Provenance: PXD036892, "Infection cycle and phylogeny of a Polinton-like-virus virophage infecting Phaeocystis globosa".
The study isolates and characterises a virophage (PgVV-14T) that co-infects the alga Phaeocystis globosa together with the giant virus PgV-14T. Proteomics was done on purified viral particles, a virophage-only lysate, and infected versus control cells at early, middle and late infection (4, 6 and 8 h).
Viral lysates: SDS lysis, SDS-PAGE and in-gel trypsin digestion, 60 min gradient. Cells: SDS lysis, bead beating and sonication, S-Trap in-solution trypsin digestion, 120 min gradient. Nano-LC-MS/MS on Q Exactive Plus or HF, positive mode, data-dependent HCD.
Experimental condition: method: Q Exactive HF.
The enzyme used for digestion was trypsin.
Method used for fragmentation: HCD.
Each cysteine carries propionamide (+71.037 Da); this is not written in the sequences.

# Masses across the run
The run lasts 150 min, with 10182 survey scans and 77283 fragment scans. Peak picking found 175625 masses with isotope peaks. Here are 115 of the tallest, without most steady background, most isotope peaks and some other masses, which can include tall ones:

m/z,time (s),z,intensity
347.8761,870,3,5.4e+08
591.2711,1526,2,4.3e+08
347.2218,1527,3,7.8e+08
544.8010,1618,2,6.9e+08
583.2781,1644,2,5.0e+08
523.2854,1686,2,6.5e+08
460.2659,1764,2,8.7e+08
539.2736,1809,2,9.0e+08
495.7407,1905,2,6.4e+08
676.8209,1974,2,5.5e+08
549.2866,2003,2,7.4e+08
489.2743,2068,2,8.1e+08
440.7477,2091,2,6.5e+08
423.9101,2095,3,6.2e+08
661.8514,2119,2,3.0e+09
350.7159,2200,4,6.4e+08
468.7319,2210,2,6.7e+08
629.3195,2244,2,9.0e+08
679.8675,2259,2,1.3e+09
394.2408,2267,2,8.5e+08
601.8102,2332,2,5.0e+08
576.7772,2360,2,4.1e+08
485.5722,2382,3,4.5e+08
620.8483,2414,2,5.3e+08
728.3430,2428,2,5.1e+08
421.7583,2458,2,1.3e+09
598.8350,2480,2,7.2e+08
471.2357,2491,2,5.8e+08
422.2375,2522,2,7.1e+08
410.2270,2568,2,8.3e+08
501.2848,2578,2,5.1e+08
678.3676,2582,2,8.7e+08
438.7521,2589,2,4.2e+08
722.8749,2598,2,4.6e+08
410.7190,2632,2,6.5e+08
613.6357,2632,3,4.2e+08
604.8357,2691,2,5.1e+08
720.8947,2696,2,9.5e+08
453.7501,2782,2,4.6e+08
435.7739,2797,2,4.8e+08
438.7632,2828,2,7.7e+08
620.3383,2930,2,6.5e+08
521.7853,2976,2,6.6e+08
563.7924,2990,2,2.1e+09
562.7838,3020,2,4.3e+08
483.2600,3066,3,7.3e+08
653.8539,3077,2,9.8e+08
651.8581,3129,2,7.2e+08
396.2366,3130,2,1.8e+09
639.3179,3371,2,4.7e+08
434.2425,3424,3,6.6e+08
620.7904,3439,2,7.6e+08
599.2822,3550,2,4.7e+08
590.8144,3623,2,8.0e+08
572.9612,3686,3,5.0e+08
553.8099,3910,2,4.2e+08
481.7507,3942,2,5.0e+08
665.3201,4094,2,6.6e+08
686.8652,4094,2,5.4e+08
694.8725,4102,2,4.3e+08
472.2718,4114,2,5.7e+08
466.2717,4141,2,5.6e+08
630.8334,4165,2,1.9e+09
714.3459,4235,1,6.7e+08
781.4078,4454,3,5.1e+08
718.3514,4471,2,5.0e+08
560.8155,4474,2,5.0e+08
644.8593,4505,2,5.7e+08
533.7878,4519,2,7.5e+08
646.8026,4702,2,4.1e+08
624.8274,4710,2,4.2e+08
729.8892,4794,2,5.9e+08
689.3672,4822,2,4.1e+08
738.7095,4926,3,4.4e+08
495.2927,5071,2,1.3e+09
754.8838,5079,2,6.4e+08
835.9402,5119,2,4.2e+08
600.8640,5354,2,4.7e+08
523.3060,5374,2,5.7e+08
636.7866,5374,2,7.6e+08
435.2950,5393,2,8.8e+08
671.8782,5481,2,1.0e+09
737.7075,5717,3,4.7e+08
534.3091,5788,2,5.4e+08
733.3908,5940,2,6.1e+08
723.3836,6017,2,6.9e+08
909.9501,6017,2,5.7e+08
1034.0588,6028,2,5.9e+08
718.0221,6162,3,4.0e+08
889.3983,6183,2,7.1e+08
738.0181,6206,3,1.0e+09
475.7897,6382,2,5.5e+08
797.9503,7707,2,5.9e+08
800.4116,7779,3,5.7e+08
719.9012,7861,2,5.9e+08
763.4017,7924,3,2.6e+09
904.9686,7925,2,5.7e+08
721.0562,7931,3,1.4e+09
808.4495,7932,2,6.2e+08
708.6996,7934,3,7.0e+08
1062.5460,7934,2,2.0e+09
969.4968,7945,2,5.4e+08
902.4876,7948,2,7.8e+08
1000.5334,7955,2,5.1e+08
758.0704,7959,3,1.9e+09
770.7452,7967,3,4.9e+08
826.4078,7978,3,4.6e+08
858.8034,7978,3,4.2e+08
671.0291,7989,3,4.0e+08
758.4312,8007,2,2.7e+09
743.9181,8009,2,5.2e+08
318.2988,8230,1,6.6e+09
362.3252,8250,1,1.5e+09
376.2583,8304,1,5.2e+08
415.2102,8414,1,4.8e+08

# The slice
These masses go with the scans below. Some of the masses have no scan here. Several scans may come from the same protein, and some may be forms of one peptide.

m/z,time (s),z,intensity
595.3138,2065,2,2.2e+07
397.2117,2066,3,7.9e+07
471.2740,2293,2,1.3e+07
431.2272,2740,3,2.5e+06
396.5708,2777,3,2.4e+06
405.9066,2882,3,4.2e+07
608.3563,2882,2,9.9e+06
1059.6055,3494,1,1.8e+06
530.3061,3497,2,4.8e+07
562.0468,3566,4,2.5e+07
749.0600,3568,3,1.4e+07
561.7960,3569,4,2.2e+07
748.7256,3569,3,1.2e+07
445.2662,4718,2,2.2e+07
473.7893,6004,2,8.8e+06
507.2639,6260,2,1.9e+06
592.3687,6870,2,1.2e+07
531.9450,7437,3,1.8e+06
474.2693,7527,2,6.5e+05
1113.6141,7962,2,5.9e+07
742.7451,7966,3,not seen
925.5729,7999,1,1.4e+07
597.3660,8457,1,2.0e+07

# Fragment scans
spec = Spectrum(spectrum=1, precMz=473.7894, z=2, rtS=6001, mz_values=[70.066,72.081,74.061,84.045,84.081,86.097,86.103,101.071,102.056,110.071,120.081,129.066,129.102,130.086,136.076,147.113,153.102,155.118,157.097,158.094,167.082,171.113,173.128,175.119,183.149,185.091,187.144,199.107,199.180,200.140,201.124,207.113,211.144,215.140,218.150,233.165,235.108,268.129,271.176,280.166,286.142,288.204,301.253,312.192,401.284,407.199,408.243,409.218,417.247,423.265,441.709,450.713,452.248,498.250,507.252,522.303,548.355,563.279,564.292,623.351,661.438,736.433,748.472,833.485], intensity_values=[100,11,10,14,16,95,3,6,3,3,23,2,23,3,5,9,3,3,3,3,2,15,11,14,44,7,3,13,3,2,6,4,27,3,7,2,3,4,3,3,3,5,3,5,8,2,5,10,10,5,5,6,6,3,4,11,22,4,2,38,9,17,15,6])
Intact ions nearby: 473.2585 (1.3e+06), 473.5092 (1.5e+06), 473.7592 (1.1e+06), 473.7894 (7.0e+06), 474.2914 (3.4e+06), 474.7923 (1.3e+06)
Interpretation: IPLTLFSR
Estimated probability: 45%
Runners-up: LPLTLFSR 45%
I/L variants: identical fragment masses.
Fragment assignments (top candidate): P immonium (70.066), T immonium (74.061), L/I immonium (86.097), F immonium (120.081), y1-NH3 (158.094), y1 (175.119), a2 (183.149), internal-LT-CO (187.144), internal-FS-CO (207.113), b2 (211.144), internal-LT (215.140), internal-FS (235.108), internal-PLT (312.192), y7-H2O²⁺ (408.243), y3 (409.218), y7²⁺ (417.247), y4 (522.303), y5 (623.351), y6 (736.433), y7 (833.485)
Looks chimeric with: TPSLFILR/2 at m/z 473.79, with b2 (199.107), y2 (288.204), y3 (401.284), y4 (548.355), y5 (661.438), y6 (748.472)

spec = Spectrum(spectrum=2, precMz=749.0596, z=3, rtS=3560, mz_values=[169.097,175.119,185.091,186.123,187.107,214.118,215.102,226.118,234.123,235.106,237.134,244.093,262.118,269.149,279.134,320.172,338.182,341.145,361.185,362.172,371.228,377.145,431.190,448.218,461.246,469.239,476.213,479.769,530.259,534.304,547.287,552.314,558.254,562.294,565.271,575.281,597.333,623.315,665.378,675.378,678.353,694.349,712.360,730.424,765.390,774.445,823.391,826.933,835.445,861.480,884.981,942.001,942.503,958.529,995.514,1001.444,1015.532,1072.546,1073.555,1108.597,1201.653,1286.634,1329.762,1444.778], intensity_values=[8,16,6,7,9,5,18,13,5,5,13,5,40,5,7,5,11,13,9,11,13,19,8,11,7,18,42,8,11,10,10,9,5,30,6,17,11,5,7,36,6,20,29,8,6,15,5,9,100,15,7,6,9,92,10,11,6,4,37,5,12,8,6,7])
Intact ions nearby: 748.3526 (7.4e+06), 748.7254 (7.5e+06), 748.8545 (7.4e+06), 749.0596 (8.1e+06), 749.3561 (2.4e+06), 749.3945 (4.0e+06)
Interpretation: VDFNVPQDKKDPSVITNTAR via the M+1 peak
Estimated probability: 99%
Fragment assignments: y1 (175.119), internal-PS (185.091), internal-NV-CO (186.123), a2 (187.107), internal-NV (214.118), b2 (215.102), internal-PQ (226.118), internal-FN-CO (234.123), internal-QD (244.093), internal-FN (262.118), internal-PQD (341.145), internal-FNV (361.185), b3 (362.172), internal-DFN (377.145), a4 (448.218), y4 (461.246), internal-PQDK (469.239), b4 (476.213), y9²⁺ (479.769), a5 (547.287), b5-NH3 (558.254), y5 (562.294), b5 (575.281), internal-PQDKK (597.333), y12²⁺ (665.378), y6 (675.378), internal-PQDKKD (712.360), y7 (774.445), y15-NH3²⁺ (826.933), y15²⁺ (835.445), y8 (861.480), y16²⁺ (884.981), y17²⁺ (942.001), y17²⁺ M+1 (942.503), y9 (958.529), y18²⁺ (1015.532), y10 (1073.555), y11 (1201.653), b11 (1286.634), y13 (1444.778)

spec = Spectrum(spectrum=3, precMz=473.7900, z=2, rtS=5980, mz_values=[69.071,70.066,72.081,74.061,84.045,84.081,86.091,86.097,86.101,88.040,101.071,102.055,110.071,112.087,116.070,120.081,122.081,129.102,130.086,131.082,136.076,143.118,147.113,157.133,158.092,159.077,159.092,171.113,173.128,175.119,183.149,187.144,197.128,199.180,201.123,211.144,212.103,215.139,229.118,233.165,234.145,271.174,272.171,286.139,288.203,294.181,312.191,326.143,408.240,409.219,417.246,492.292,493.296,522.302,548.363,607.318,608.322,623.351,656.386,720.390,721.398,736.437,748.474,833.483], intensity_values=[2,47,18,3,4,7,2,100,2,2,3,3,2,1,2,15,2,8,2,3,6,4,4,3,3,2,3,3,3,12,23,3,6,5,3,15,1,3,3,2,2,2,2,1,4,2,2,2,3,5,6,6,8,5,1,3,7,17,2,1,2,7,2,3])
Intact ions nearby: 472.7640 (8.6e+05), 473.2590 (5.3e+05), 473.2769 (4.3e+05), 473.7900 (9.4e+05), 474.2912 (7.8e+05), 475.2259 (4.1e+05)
Interpretation: IPLTLFSR
Estimated probability: 50%
Runners-up: LPLTLFSR 50%
I/L variants: identical fragment masses.
Fragment assignments (top candidate): P immonium (70.066), T immonium (74.061), L/I immonium (86.097), R-NH3 immonium (112.087), F immonium (120.081), y1-NH3 (158.092), y1 (175.119), a2 (183.149), internal-LT-CO (187.144), internal-LT-H2O (197.128), b2 (211.144), internal-LT (215.139), internal-PLT-H2O (294.181), internal-PLT (312.191), y7-H2O²⁺ (408.240), y3 (409.219), y7²⁺ (417.246), y4 (522.302), y5 (623.351), y6 (736.437), y7 (833.483)

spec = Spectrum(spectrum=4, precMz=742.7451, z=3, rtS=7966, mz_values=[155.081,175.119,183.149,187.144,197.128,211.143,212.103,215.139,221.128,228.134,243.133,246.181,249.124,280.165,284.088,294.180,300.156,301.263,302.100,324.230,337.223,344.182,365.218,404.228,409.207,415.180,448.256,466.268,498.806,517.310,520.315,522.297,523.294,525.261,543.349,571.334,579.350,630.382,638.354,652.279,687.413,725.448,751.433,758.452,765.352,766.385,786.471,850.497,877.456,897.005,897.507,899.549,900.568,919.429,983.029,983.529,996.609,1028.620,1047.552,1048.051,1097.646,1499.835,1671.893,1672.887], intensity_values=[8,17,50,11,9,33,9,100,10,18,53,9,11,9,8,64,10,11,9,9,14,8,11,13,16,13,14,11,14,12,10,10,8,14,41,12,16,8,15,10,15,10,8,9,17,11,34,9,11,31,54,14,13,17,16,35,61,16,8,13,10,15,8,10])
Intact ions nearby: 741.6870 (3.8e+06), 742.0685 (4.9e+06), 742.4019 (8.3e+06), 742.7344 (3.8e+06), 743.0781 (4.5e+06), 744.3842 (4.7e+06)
Interpretation: LNNYM[Oxidation]LPGPLTPLADQILVK
Estimated probability: 90%
Fragment assignments: b2 (228.134), y2 (246.181), y9²⁺ (498.806), b5 (652.279), b6 (765.352), y7 (786.471), y8 (899.549), b8 (919.429), y9 (996.609), y19-H2O²⁺ (1048.051), y10 (1097.646)

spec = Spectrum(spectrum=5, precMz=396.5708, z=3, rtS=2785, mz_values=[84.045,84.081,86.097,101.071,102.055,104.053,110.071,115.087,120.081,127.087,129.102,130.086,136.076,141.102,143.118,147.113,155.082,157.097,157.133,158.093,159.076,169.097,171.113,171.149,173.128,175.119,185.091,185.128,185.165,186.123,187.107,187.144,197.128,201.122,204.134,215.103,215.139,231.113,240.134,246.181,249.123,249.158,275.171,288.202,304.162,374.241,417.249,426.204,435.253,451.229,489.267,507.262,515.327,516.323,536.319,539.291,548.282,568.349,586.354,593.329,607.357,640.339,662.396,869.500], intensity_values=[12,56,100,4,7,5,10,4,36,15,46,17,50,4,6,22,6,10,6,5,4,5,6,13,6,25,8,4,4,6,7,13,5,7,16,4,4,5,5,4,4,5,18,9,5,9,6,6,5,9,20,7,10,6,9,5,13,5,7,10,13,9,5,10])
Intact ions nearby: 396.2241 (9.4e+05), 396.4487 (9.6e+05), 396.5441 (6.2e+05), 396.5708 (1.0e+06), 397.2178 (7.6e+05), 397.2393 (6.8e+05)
Interpretation: KVALSSLDVAGK
Estimated probability: 99%
Fragment assignments: K-NH3 immonium (84.081), L/I immonium (86.097), y1-H2O (129.102), y1-NH3 (130.086), b3-H2O²⁺ (141.102), y1 (147.113), y2-H2O (186.123), y2-NH3 (187.107), y2 (204.134), y3 (275.171), y4 (374.241), y5 (489.267), b6-H2O (568.349), b6 (586.354)

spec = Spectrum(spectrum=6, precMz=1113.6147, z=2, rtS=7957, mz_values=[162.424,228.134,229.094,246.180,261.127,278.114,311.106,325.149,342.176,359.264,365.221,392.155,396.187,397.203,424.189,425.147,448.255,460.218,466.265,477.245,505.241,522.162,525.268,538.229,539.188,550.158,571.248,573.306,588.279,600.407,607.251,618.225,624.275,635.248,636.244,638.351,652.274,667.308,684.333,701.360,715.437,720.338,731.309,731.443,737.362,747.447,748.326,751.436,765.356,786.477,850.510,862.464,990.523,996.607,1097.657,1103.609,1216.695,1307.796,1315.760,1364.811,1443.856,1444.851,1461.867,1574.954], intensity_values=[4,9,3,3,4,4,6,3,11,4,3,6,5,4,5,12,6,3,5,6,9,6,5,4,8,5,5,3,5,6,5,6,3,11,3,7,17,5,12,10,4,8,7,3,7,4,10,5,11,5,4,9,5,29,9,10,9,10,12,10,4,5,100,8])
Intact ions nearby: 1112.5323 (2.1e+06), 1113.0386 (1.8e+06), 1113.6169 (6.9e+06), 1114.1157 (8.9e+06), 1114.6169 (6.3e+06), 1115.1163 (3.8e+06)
The same neutral mass as scan 4, in a different charge state and at about the same time. Shared peaks include that scan's b2, b5, b6, y2, y7, y9 and y10.
Interpretation: LNNYM[Oxidation]LPGPLTPLADQILVK
Estimated probability: 99%
Fragment assignments: b2 (228.134), internal-NN (229.094), y2 (246.180), internal-M[Oxidation]L (261.127), internal-NY (278.114), internal-YM[Oxidation] (311.106), b3-NH3 (325.149), b3 (342.176), y3 (359.264), internal-NNY (392.155), internal-YM[Oxidation]L (424.189), internal-NYM[Oxidation] (425.147), internal-PGPLT (466.265), a4 (477.245), b4 (505.241), internal-PLADQ (525.268), internal-NYM[Oxidation]L (538.229), internal-NNYM[Oxidation] (539.188), b5-CH4SO (588.279), y5 (600.407), a5 (624.275), b5-NH3 (635.248), internal-PLADQI (638.351), b5 (652.274), b6-CH4SO (701.360), y6 (715.437), y14²⁺ (731.443), a6 (737.362), b6-NH3 (748.326), b6 (765.356), y7 (786.477), y9 (996.607), y10 (1097.657), y12 (1307.796), y13 (1364.811), y14-H2O (1443.856), y14-NH3 (1444.851), y14 (1461.867), y15 (1574.954)

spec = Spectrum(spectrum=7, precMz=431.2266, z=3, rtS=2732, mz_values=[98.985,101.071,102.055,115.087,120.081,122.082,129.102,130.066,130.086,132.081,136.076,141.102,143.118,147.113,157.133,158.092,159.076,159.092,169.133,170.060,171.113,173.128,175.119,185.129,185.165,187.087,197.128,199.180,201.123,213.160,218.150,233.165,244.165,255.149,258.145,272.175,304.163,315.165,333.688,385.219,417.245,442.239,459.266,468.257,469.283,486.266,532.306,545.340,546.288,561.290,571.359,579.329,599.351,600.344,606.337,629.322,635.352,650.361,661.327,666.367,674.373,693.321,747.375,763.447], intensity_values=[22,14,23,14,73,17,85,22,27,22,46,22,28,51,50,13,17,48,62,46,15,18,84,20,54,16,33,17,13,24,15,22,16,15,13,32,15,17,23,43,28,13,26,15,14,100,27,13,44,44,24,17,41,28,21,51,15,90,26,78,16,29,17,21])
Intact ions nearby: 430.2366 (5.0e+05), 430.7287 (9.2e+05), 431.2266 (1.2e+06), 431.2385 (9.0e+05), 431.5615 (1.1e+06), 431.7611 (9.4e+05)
Interpretation: RLDTIM[Oxidation]EIER
Estimated probability: 98%
Fragment assignments: E immonium (102.055), y1-NH3 (158.092), y1 (175.119), y2 (304.163), b3 (385.219), y3 (417.245), b4-H2O (468.257), b4 (486.266), y4 (546.288), a5 (571.359), b5 (599.351), y5-CH4SO (629.322), y5 (693.321)

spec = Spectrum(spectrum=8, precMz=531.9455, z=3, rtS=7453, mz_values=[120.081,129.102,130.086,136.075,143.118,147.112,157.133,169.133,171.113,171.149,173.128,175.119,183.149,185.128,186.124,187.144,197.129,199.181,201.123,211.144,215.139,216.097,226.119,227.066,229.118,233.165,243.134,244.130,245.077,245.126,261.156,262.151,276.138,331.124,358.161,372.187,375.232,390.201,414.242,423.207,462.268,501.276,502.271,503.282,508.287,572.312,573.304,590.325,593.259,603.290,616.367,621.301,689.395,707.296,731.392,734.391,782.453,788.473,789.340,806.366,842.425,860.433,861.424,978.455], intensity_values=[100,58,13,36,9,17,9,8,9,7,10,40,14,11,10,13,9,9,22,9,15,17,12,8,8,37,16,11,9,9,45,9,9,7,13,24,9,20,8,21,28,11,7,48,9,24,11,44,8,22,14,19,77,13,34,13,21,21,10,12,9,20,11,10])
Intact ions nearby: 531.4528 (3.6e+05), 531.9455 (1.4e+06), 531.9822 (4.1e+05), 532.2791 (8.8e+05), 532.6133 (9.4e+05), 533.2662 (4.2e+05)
Interpretation: M[Oxidation]KFPTLEDILENK
Estimated probability: 99%
Fragment assignments: F immonium (120.081), y1-H2O (129.102), y1-NH3 (130.086), y1 (147.112), y2-NH3 (244.130), y2 (261.156), b2 (276.138), internal-LED (358.161), y3-H2O (372.187), y3 (390.201), b3 (423.207), y4 (503.282), b5-H2O (603.290), y5 (616.367), b5 (621.301), y6 (731.392), b6 (734.391), y7-H2O (842.425), y7 (860.433), b8 (978.455)

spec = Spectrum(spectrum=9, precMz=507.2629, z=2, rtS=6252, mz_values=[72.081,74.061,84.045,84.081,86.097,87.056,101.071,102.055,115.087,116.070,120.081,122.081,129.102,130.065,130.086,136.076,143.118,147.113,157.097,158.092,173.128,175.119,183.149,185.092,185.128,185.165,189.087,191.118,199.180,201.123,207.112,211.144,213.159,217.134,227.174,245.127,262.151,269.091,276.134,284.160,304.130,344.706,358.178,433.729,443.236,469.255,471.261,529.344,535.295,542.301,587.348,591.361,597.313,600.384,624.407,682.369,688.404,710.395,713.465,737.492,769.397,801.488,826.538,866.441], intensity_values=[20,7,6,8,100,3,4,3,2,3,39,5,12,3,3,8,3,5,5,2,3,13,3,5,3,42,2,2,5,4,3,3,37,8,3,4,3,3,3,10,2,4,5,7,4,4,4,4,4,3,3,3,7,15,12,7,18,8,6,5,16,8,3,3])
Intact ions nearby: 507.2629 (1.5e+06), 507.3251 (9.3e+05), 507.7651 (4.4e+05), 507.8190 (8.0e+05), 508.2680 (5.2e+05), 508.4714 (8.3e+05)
Interpretation: FPSFNFVR
Estimated probability: 99%
Fragment assignments: V immonium (72.081), N immonium (87.056), F immonium (120.081), y1-NH3 (158.092), y1 (175.119), a2 (217.134), b2 (245.127), y7²⁺ (433.729), y4 (535.295), y5 (682.369), y6 (769.397), y7 (866.441)

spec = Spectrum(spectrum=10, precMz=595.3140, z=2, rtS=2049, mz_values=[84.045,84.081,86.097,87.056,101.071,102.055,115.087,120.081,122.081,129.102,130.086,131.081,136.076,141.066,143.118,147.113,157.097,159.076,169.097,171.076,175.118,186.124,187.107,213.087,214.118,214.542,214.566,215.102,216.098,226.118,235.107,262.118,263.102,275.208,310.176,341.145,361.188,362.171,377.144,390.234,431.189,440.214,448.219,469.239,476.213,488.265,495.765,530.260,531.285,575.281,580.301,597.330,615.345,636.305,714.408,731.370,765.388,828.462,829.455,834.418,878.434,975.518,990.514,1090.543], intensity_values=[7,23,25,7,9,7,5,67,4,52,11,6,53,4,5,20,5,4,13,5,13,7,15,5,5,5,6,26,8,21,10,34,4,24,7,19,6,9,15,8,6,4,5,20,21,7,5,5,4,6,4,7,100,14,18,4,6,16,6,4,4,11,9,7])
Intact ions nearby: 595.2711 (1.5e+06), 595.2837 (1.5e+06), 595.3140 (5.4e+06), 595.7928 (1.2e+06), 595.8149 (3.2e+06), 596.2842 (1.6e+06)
Interpretation: VDFNVPQDKK
Estimated probability: 99%
Fragment assignments: Q-NH3 immonium (84.045), K-NH3 immonium (84.081), N immonium (87.056), Q immonium (101.071), F immonium (120.081), y1-H2O (129.102), y1-NH3 (130.086), y1 (147.113), internal-NV-CO (186.124), a2 (187.107), internal-NV (214.118), b2 (215.102), internal-PQ (226.118), internal-DF-CO (235.107), internal-FN (262.118), internal-DF (263.102), y2 (275.208), internal-PQD (341.145), internal-FNV (361.188), b3 (362.171), internal-DFN (377.144), y3 (390.234), internal-VPQD (440.214), a4 (448.219), internal-PQDK (469.239), b4 (476.213), y8²⁺ (488.265), b5 (575.281), y5-H2O (597.330), y5 (615.345), y6 (714.408), y7 (828.462), y8 (975.518), y9 (1090.543)

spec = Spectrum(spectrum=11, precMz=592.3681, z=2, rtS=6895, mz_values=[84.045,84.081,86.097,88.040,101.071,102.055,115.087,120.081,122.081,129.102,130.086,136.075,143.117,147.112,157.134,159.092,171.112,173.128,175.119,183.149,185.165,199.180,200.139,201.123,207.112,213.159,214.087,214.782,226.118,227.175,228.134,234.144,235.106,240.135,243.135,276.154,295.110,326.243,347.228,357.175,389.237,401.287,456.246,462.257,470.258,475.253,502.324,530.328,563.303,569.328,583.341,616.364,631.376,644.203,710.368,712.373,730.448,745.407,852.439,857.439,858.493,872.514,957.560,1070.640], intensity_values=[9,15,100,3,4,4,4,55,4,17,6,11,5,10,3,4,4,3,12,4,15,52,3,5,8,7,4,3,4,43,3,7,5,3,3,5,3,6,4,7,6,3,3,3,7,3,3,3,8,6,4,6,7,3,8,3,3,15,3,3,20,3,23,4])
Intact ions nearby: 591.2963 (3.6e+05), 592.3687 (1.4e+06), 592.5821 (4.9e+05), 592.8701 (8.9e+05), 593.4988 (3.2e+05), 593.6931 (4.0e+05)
Interpretation: ILVIENLIEK
Estimated probability: 99%
Fragment assignments: E-H2O immonium (84.045), K-NH3 immonium (84.081), L/I immonium (86.097), E immonium (102.055), y1-H2O (129.102), y1-NH3 (130.086), y1 (147.112), internal-LV-CO (185.165), a2 (199.180), internal-NL-CO (200.139), internal-LV (213.159), b2 (227.175), internal-NL (228.134), internal-IE (243.135), y2 (276.154), b3 (326.243), internal-IEN (357.175), y3 (389.237), internal-VIEN (456.246), internal-IENL (470.258), y4 (502.324), y5 (616.364), y6 (745.407), y7 (858.493), y8 (957.560), y9 (1070.640)

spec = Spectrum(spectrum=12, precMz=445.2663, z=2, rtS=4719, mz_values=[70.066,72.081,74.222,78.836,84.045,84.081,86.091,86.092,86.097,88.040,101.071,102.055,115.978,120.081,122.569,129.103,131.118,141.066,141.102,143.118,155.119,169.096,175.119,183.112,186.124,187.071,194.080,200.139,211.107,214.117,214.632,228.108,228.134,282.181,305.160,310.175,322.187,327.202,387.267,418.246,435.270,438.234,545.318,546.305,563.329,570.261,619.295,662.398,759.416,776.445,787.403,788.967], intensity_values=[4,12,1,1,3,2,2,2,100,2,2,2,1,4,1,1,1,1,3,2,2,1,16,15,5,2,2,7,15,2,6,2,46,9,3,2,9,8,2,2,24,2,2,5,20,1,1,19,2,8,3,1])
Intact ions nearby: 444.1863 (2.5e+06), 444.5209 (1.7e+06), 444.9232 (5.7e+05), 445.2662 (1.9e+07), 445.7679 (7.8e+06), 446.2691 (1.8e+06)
Interpretation: LNVQIFR
Estimated probability: 50%
Runners-up: LNVQLFR 50%
I/L variants: identical fragment masses.
Fragment assignments (top candidate): V immonium (72.081), Q-NH3 immonium (84.045), L/I immonium (86.097), Q immonium (101.071), F immonium (120.081), y1 (175.119), internal-NV-CO (186.124), a2 (200.139), b2-NH3 (211.107), internal-NV (214.117), b2 (228.134), y2-NH3 (305.160), b3-NH3 (310.175), y2 (322.187), b3 (327.202), y3-NH3 (418.246), y3 (435.270), b4-NH3 (438.234), y4-H2O (545.318), y4-NH3 (546.305), y4 (563.329), y5 (662.398), y6-NH3 (759.416), y6 (776.445)

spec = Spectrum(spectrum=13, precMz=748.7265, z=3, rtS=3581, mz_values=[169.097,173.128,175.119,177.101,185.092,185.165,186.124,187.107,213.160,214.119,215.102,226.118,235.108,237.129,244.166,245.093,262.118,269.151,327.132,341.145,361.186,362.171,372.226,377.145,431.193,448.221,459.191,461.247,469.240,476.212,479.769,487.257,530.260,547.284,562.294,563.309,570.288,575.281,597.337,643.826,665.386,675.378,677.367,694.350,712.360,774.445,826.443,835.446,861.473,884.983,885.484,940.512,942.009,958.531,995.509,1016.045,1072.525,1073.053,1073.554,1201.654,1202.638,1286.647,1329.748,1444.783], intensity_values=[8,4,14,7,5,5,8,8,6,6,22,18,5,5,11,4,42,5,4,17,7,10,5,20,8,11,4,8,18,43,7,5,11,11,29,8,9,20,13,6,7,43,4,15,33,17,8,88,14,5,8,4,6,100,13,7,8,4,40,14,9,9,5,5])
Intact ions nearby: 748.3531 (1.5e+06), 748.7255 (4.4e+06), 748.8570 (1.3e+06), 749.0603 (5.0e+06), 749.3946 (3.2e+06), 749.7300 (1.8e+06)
Compared with scan 10, this peptide measures about 1054.54 Da heavier. The peaks in common include scan 10's b2, b3, b4 and b5. Shifted by that mass: that scan's y1 to 1201.654 (y11 here), y2 to 1329.748 (y12 here), y3 to 1444.783 (y13 here).
Interpretation: VDFNVPQDKKDPSVITNTAR
Estimated probability: 99%
Fragment assignments: y1 (175.119), internal-PS (185.092), internal-VI-CO (185.165), internal-NV-CO (186.124), a2 (187.107), internal-VI (213.160), internal-NV (214.119), b2 (215.102), internal-PQ (226.118), internal-FN (262.118), internal-PQD (341.145), internal-FNV (361.186), b3 (362.171), internal-DKK (372.226), internal-DFN (377.145), a4 (448.221), b4-NH3 (459.191), y4 (461.247), internal-PQDK (469.240), b4 (476.212), y9²⁺ (479.769), a5 (547.284), y5 (562.294), b5 (575.281), internal-PQDKK (597.337), b11²⁺ (643.826), y6 (675.378), internal-PQDKKD (712.360), y7 (774.445), y15-H2O²⁺ (826.443), y15²⁺ (835.446), y8 (861.473), y16²⁺ (884.983), y16²⁺ M+1 (885.484), y9-H2O (940.512), y17²⁺ (942.009), y9 (958.531), y19²⁺ (1073.053), y10 (1073.554), y11 (1201.654), b11 (1286.647), y12 (1329.748), y13 (1444.783)

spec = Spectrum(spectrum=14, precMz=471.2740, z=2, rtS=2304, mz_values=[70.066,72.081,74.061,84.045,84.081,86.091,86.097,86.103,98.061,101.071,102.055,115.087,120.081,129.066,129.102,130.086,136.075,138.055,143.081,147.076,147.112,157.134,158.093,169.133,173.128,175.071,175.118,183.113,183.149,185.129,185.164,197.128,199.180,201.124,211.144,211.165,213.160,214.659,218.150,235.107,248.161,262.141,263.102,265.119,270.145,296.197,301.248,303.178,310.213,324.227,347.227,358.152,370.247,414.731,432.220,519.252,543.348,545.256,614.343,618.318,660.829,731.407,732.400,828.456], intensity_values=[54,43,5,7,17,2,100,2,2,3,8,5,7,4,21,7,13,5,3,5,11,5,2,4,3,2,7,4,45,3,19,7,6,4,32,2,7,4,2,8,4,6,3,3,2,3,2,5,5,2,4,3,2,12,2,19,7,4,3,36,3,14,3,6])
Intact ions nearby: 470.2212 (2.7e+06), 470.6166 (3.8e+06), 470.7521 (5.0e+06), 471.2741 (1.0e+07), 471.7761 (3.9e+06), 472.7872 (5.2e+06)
Interpretation: IPIVSEGAR
Estimated probability: 99%
Fragment assignments: P immonium (70.066), V immonium (72.081), E-H2O immonium (84.045), L/I immonium (86.097), internal-GA-CO (101.071), E immonium (102.055), internal-GA (129.066), y1-NH3 (158.093), y1 (175.118), a2 (183.149), internal-IV-CO (185.164), b2 (211.144), internal-IV (213.160), y3 (303.178), internal-PIV (310.213), b3 (324.227), y8²⁺ (414.731), y4 (432.220), y5 (519.252), y6 (618.318), y7 (731.407), y8 (828.456)

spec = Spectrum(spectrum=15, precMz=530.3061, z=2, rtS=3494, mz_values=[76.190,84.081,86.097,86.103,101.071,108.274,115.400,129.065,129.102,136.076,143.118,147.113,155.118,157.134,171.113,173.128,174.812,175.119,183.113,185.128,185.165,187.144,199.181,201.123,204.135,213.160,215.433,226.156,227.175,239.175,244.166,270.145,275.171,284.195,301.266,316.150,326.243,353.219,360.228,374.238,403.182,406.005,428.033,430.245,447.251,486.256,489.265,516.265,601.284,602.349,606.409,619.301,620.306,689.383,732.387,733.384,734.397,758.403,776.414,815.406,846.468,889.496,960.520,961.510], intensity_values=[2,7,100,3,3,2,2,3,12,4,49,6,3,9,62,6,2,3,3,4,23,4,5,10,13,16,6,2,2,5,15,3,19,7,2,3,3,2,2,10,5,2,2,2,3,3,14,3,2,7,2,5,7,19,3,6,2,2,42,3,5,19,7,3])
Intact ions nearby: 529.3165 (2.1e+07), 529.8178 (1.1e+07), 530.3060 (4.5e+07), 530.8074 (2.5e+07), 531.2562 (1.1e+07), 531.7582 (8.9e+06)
Relative to scan 5, this peptide measures about 128.09 Da lighter. The peaks in common include scan 5's y1, y2, y3, y4 and y5.
Interpretation: VALSSLDVAGK
Estimated probability: 99%
Fragment assignments: K-NH3 immonium (84.081), L/I immonium (86.097), internal-AG-CO (101.071), internal-AG (129.065), y1-H2O (129.102), a2 (143.118), y1 (147.113), internal-AL-CO (157.134), b2 (171.113), internal-LS-CO (173.128), internal-LS-H2O (183.113), internal-AL (185.128), internal-LS (201.123), y2 (204.135), y3 (275.171), b3 (284.195), internal-SLD (316.150), b4-H2O (353.219), y4 (374.238), internal-SSLD (403.182), y5 (489.265), y6 (602.349), y7 (689.383), y8-H2O (758.403), y8 (776.414), y9 (889.496)

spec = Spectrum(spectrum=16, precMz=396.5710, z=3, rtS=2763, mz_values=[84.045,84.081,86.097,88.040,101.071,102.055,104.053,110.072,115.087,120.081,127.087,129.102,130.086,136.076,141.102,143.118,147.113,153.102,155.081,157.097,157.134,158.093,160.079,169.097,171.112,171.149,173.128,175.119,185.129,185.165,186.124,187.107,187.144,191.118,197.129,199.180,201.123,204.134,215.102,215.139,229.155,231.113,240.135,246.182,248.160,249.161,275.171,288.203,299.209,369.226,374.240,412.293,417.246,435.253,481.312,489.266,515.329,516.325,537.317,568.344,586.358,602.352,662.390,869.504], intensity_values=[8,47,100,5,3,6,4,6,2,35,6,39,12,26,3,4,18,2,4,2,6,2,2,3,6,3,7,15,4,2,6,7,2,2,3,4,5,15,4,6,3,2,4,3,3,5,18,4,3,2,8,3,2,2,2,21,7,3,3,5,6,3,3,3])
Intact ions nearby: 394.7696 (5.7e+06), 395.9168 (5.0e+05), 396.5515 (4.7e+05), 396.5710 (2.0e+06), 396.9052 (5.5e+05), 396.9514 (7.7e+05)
Same precursor as scan 5 and at about the same time. Shared peaks include scan 5's b6, y1, y2, y3, y4 and y5.
Interpretation: KVALSSLDVAGK
Estimated probability: 99%
Fragment assignments: K-NH3 immonium (84.081), L/I immonium (86.097), D immonium (88.040), y1-H2O (129.102), y1-NH3 (130.086), b3-H2O²⁺ (141.102), y1 (147.113), y2-H2O (186.124), y2-NH3 (187.107), y2 (204.134), y3 (275.171), b3 (299.209), y4 (374.240), b4 (412.293), b5-H2O (481.312), y5 (489.266), b6-H2O (568.344), b6 (586.358), y6 (602.352)

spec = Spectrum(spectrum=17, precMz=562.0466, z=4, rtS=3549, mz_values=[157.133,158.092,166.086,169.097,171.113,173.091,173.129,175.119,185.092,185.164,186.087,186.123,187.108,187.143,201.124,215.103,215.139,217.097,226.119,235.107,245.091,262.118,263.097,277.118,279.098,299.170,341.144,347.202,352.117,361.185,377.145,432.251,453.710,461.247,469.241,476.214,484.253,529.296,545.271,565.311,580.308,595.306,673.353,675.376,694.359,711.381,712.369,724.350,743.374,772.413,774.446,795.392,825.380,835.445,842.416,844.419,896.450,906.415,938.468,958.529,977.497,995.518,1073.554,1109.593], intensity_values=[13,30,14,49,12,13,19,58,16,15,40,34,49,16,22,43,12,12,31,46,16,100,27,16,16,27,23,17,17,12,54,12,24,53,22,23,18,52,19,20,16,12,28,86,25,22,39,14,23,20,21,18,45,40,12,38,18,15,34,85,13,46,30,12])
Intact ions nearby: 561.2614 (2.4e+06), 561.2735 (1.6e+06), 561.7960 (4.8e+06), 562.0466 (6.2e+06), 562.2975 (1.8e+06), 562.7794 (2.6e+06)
Interpretation: VDFNVPQDKKDPSVITNTAR via the M+1 peak
Estimated probability: 99%
Fragment assignments: y1-NH3 (158.092), y1 (175.119), a2 (187.108), b2 (215.103), internal-PQD (341.144), y3 (347.202), internal-FNV (361.185), internal-DFN (377.145), y4 (461.247), internal-PQDK (469.241), b4 (476.214), y5-NH3 (545.271), b16³⁺ (595.306), y6 (675.376), y7 (774.446), y15²⁺ (835.445), y9 (958.529), y10 (1073.554)

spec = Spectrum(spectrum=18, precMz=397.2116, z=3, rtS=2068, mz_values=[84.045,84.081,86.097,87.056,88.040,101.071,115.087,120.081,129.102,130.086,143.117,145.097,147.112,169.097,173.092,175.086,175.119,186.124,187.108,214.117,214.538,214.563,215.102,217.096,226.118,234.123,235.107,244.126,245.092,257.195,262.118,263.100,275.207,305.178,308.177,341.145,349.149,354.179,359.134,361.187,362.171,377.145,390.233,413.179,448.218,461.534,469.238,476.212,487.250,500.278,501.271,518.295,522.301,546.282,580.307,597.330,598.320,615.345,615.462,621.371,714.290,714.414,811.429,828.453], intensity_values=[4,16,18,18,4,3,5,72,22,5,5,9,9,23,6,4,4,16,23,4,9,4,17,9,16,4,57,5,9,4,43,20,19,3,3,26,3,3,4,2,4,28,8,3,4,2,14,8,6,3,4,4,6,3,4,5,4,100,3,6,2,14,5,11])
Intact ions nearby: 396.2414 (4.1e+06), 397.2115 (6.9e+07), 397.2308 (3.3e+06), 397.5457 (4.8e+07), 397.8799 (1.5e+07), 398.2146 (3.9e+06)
Same neutral mass as scan 10, in a different charge state and at about the same time. Recurring here: that scan's b3, b4, y1, y2, y3, y5, y6 and y7.
Interpretation: VDFNVPQDKK
Estimated probability: 99%
Fragment assignments: Q-NH3 immonium (84.045), K-NH3 immonium (84.081), N immonium (87.056), D immonium (88.040), Q immonium (101.071), F immonium (120.081), y1-H2O (129.102), y1-NH3 (130.086), y1 (147.112), internal-NV-CO (186.124), a2 (187.108), internal-NV (214.117), b2 (215.102), internal-PQ (226.118), internal-FN-CO (234.123), internal-DF-CO (235.107), internal-DK (244.126), y2-H2O (257.195), internal-FN (262.118), internal-DF (263.100), y2 (275.207), y5²⁺ (308.177), internal-PQD (341.145), internal-FNV (361.187), b3 (362.171), internal-DFN (377.145), y3 (390.233), a4 (448.218), internal-PQDK (469.238), b4 (476.212), y4-H2O (500.278), y4-NH3 (501.271), y4 (518.295), y5-H2O (597.330), y5-NH3 (598.320), y5 (615.345), y6 (714.414), y7-NH3 (811.429), y7 (828.453)

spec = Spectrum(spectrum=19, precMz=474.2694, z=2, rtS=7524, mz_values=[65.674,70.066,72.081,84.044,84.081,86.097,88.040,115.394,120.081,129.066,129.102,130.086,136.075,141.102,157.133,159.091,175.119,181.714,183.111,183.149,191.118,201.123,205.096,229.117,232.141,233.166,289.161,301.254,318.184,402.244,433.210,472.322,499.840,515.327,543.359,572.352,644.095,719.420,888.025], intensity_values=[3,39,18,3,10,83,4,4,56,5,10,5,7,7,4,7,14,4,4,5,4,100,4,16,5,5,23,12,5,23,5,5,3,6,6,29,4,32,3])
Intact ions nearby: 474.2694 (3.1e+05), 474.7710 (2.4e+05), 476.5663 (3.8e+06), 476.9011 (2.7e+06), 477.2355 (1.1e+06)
Interpretation: DLFGLLGGR
Estimated probability: 99%
Fragment assignments: L/I immonium (86.097), a1 (88.040), F immonium (120.081), y1 (175.119), a2 (201.123), internal-FG (205.096), b2 (229.117), y2 (232.141), y3 (289.161), y4 (402.244), b4 (433.210), y5 (515.327), y6 (572.352), y7 (719.420)

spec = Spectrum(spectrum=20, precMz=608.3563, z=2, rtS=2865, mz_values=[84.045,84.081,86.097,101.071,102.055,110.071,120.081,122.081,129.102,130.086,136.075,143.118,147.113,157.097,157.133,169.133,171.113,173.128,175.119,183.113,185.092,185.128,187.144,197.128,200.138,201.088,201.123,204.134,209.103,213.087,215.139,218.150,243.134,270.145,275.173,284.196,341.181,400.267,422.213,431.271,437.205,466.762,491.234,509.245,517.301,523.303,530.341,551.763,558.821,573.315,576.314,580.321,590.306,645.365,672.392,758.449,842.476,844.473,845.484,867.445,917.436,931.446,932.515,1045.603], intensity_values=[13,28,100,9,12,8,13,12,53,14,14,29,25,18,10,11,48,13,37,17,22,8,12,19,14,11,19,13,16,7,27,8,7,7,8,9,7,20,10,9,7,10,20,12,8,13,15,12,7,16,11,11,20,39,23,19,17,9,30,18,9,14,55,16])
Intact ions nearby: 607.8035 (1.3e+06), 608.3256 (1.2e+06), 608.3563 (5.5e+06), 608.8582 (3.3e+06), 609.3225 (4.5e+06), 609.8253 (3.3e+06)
Against scan 15, the neutral mass is about 156.10 Da heavier. The peaks in common include scan 15's b2 and b3. Shifted by that mass: that scan's y3 to 431.271 (y4 here), y4 to 530.341 (y5 here), y5 to 645.365 (y6 here), y6 to 758.449 (y7 here), y7 to 845.484 (y8 here).
Interpretation: VALSSLDVAGKR
Estimated probability: 99%
Fragment assignments: K-NH3 immonium (84.081), L/I immonium (86.097), a2 (143.118), b2 (171.113), y1 (175.119), b3 (284.196), y4 (431.271), y9²⁺ (466.762), y10²⁺ (523.303), y5 (530.341), y11²⁺ (558.821), y6 (645.365), y7 (758.449), y8 (845.484), y9 (932.515), y10 (1045.603)

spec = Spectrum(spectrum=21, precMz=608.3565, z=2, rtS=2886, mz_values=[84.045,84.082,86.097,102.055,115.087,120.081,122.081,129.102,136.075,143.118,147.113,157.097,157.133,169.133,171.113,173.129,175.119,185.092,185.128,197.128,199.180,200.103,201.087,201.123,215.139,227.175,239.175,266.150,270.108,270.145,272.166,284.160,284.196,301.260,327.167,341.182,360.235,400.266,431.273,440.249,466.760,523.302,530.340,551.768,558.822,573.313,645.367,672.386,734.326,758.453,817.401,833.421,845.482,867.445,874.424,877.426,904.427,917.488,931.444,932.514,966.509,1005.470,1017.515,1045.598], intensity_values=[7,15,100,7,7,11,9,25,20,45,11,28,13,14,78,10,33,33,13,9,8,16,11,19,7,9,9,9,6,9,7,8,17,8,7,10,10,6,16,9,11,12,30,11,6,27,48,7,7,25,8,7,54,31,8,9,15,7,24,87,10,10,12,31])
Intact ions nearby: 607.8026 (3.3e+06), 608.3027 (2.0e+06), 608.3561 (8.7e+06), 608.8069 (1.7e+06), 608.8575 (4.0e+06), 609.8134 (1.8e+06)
The same precursor as scan 20 and at about the same time. Shared peaks include scan 20's y6, y7, y8, y9, y9²⁺, y10, y10²⁺ and y11²⁺.
Interpretation: VALSSLDVAGKR
Estimated probability: 99%
Fragment assignments: K-NH3 immonium (84.082), L/I immonium (86.097), a2 (143.118), internal-AL-CO (157.133), b2 (171.113), internal-LS-CO (173.129), y1 (175.119), internal-AL (185.128), internal-LS (201.123), b3 (284.196), y3 (360.235), y4 (431.273), b5-H2O (440.249), y9²⁺ (466.760), y10²⁺ (523.302), y5 (530.340), y11²⁺ (558.822), y6 (645.367), y7 (758.453), y8 (845.482), y9 (932.514), y10 (1045.598)

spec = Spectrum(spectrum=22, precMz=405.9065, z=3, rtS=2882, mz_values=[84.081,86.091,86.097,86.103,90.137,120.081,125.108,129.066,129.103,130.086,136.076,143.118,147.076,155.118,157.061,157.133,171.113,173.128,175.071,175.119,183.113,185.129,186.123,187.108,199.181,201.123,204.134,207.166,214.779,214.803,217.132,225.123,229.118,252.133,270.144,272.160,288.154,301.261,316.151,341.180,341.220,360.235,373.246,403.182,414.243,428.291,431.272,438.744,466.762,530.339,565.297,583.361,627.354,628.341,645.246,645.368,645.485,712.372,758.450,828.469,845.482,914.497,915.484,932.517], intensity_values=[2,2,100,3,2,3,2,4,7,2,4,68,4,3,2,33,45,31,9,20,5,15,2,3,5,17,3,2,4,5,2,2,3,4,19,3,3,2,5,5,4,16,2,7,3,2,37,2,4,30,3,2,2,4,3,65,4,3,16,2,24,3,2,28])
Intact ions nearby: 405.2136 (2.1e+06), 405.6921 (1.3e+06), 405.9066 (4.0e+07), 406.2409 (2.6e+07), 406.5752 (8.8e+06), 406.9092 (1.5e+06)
Same neutral mass as scan 20, in a different charge state and at about the same time. Shared peaks include scan 20's y1, y4, y5, y6, y7, y8, y9 and y9²⁺.
Interpretation: VALSSLDVAGKR
Estimated probability: 99%
Fragment assignments: K-NH3 immonium (84.081), L/I immonium (86.097), internal-AG (129.066), a2 (143.118), internal-SS-CO (147.076), internal-SS-H2O (157.061), internal-AL-CO (157.133), b2 (171.113), internal-LS-CO (173.128), internal-SS (175.071), y1 (175.119), internal-LS-H2O (183.113), internal-AL (185.129), internal-GK (186.123), internal-LS (201.123), internal-LD (229.118), internal-LSS-H2O (270.144), internal-ALS (272.160), internal-LSS (288.154), internal-SLD (316.151), y3 (360.235), internal-SSLD (403.182), y4-NH3 (414.243), y4 (431.272), y9²⁺ (466.762), y5 (530.339), y6-H2O (627.354), y6-NH3 (628.341), y6 (645.368), y7 (758.450), y8 (845.482), y9-H2O (914.497), y9-NH3 (915.484), y9 (932.517)

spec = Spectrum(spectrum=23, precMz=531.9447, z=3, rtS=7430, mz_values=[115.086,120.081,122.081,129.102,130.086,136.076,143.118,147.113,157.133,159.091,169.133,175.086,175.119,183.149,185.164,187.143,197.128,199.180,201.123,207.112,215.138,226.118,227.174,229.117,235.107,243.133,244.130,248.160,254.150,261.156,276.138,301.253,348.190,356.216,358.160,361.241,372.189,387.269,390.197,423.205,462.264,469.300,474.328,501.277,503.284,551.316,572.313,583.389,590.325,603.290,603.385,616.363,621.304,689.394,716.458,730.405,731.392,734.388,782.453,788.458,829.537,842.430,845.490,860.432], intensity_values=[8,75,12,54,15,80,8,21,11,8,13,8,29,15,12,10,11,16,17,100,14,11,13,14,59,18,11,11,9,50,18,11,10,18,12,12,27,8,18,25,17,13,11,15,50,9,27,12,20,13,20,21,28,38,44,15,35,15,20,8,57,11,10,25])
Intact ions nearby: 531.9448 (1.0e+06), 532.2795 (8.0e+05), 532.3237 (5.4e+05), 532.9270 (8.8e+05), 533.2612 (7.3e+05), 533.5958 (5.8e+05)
Same precursor as scan 8 and at about the same time. Recurring here: scan 8's b6, y1, y2, y3, y4, y5, y6 and y7.
Interpretation: M[Oxidation]KFPTLEDILENK
Estimated probability: 99%
Fragment assignments: F immonium (120.081), y1-H2O (129.102), y1-NH3 (130.086), y1 (147.113), y2-NH3 (244.130), y2 (261.156), b2 (276.138), internal-ILE (356.216), internal-LED (358.160), y3-H2O (372.189), y3 (390.197), b3 (423.205), y4 (503.284), b5-H2O (603.290), y5 (616.363), b5 (621.304), y6 (731.392), b6 (734.388), y7-H2O (842.430), y7 (860.432)

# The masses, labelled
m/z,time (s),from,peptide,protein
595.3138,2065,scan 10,VDFNVPQDKK,Phosphoglycerate kinase (A0A7S0HER1)
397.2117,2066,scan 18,VDFNVPQDKK,Phosphoglycerate kinase (A0A7S0HER1)
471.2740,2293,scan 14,IPIVSEGAR,ycf60
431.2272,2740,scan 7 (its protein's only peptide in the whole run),RLDTIM[Oxidation]EIER,Cilia- and flagella-associated protein 45 (A0A7S0EH74) (rests on one peptide)
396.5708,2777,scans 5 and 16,KVALSSLDVAGK,Phosphoglycerate kinase (A0A7S0HER1)
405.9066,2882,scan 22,VALSSLDVAGKR,Phosphoglycerate kinase (A0A7S0HER1)
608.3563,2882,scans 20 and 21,VALSSLDVAGKR,Phosphoglycerate kinase (A0A7S0HER1)
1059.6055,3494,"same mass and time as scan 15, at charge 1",VALSSLDVAGK,Phosphoglycerate kinase (A0A7S0HER1)
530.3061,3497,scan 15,VALSSLDVAGK,Phosphoglycerate kinase (A0A7S0HER1)
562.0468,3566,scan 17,VDFNVPQDKKDPSVITNTAR via the M+1 peak,Phosphoglycerate kinase (A0A7S0HER1)
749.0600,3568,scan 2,VDFNVPQDKKDPSVITNTAR via the M+1 peak,Phosphoglycerate kinase (A0A7S0HER1)
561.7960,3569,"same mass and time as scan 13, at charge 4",VDFNVPQDKKDPSVITNTAR,Phosphoglycerate kinase (A0A7S0HER1)
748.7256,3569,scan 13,VDFNVPQDKKDPSVITNTAR,Phosphoglycerate kinase (A0A7S0HER1)
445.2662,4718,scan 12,LNVQIFR (I or L uncertain),ycf60
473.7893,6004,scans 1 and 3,IPLTLFSR (I or L uncertain),ycf60
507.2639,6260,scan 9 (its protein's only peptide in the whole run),FPSFNFVR,Thioredoxin-like fold domain-containing protein (A0A7S0HJE4) (rests on one peptide)
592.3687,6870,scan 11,ILVIENLIEK,a variant or close relative of Phosphoglycerate kinase (A0A7S0HER1)
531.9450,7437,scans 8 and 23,M[Oxidation]KFPTLEDILENK,ycf60
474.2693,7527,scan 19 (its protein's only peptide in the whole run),DLFGLLGGR,thioredoxin-dependent peroxiredoxin (A0A7S0HE84) (rests on one peptide)
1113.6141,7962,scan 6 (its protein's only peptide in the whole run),LNNYM[Oxidation]LPGPLTPLADQILVK,"20 kDa chaperonin, chloroplastic (A0A7S0E8L6) (rests on one peptide)"
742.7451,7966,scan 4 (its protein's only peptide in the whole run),LNNYM[Oxidation]LPGPLTPLADQILVK,"20 kDa chaperonin, chloroplastic (A0A7S0E8L6) (rests on one peptide)"
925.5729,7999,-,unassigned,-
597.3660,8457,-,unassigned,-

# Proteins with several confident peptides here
- Scans 1, 3, 8, 12, 14 and 23: 4 peptides of Ycf60 (ycf60, A0A891ZPB3, Phaeocystis globosa). These scans cover residues 1-13, 89-96 and 159-174 of its 174 residues.
- Scans 2, 5, 10, 11, 13, 15, 16, 17, 18, 20, 21 and 22: 6 peptides of Phosphoglycerate kinase (PANT1444_LOCUS7628, A0A7S0HER1, Phaeocystis antarctica) or of its close relatives.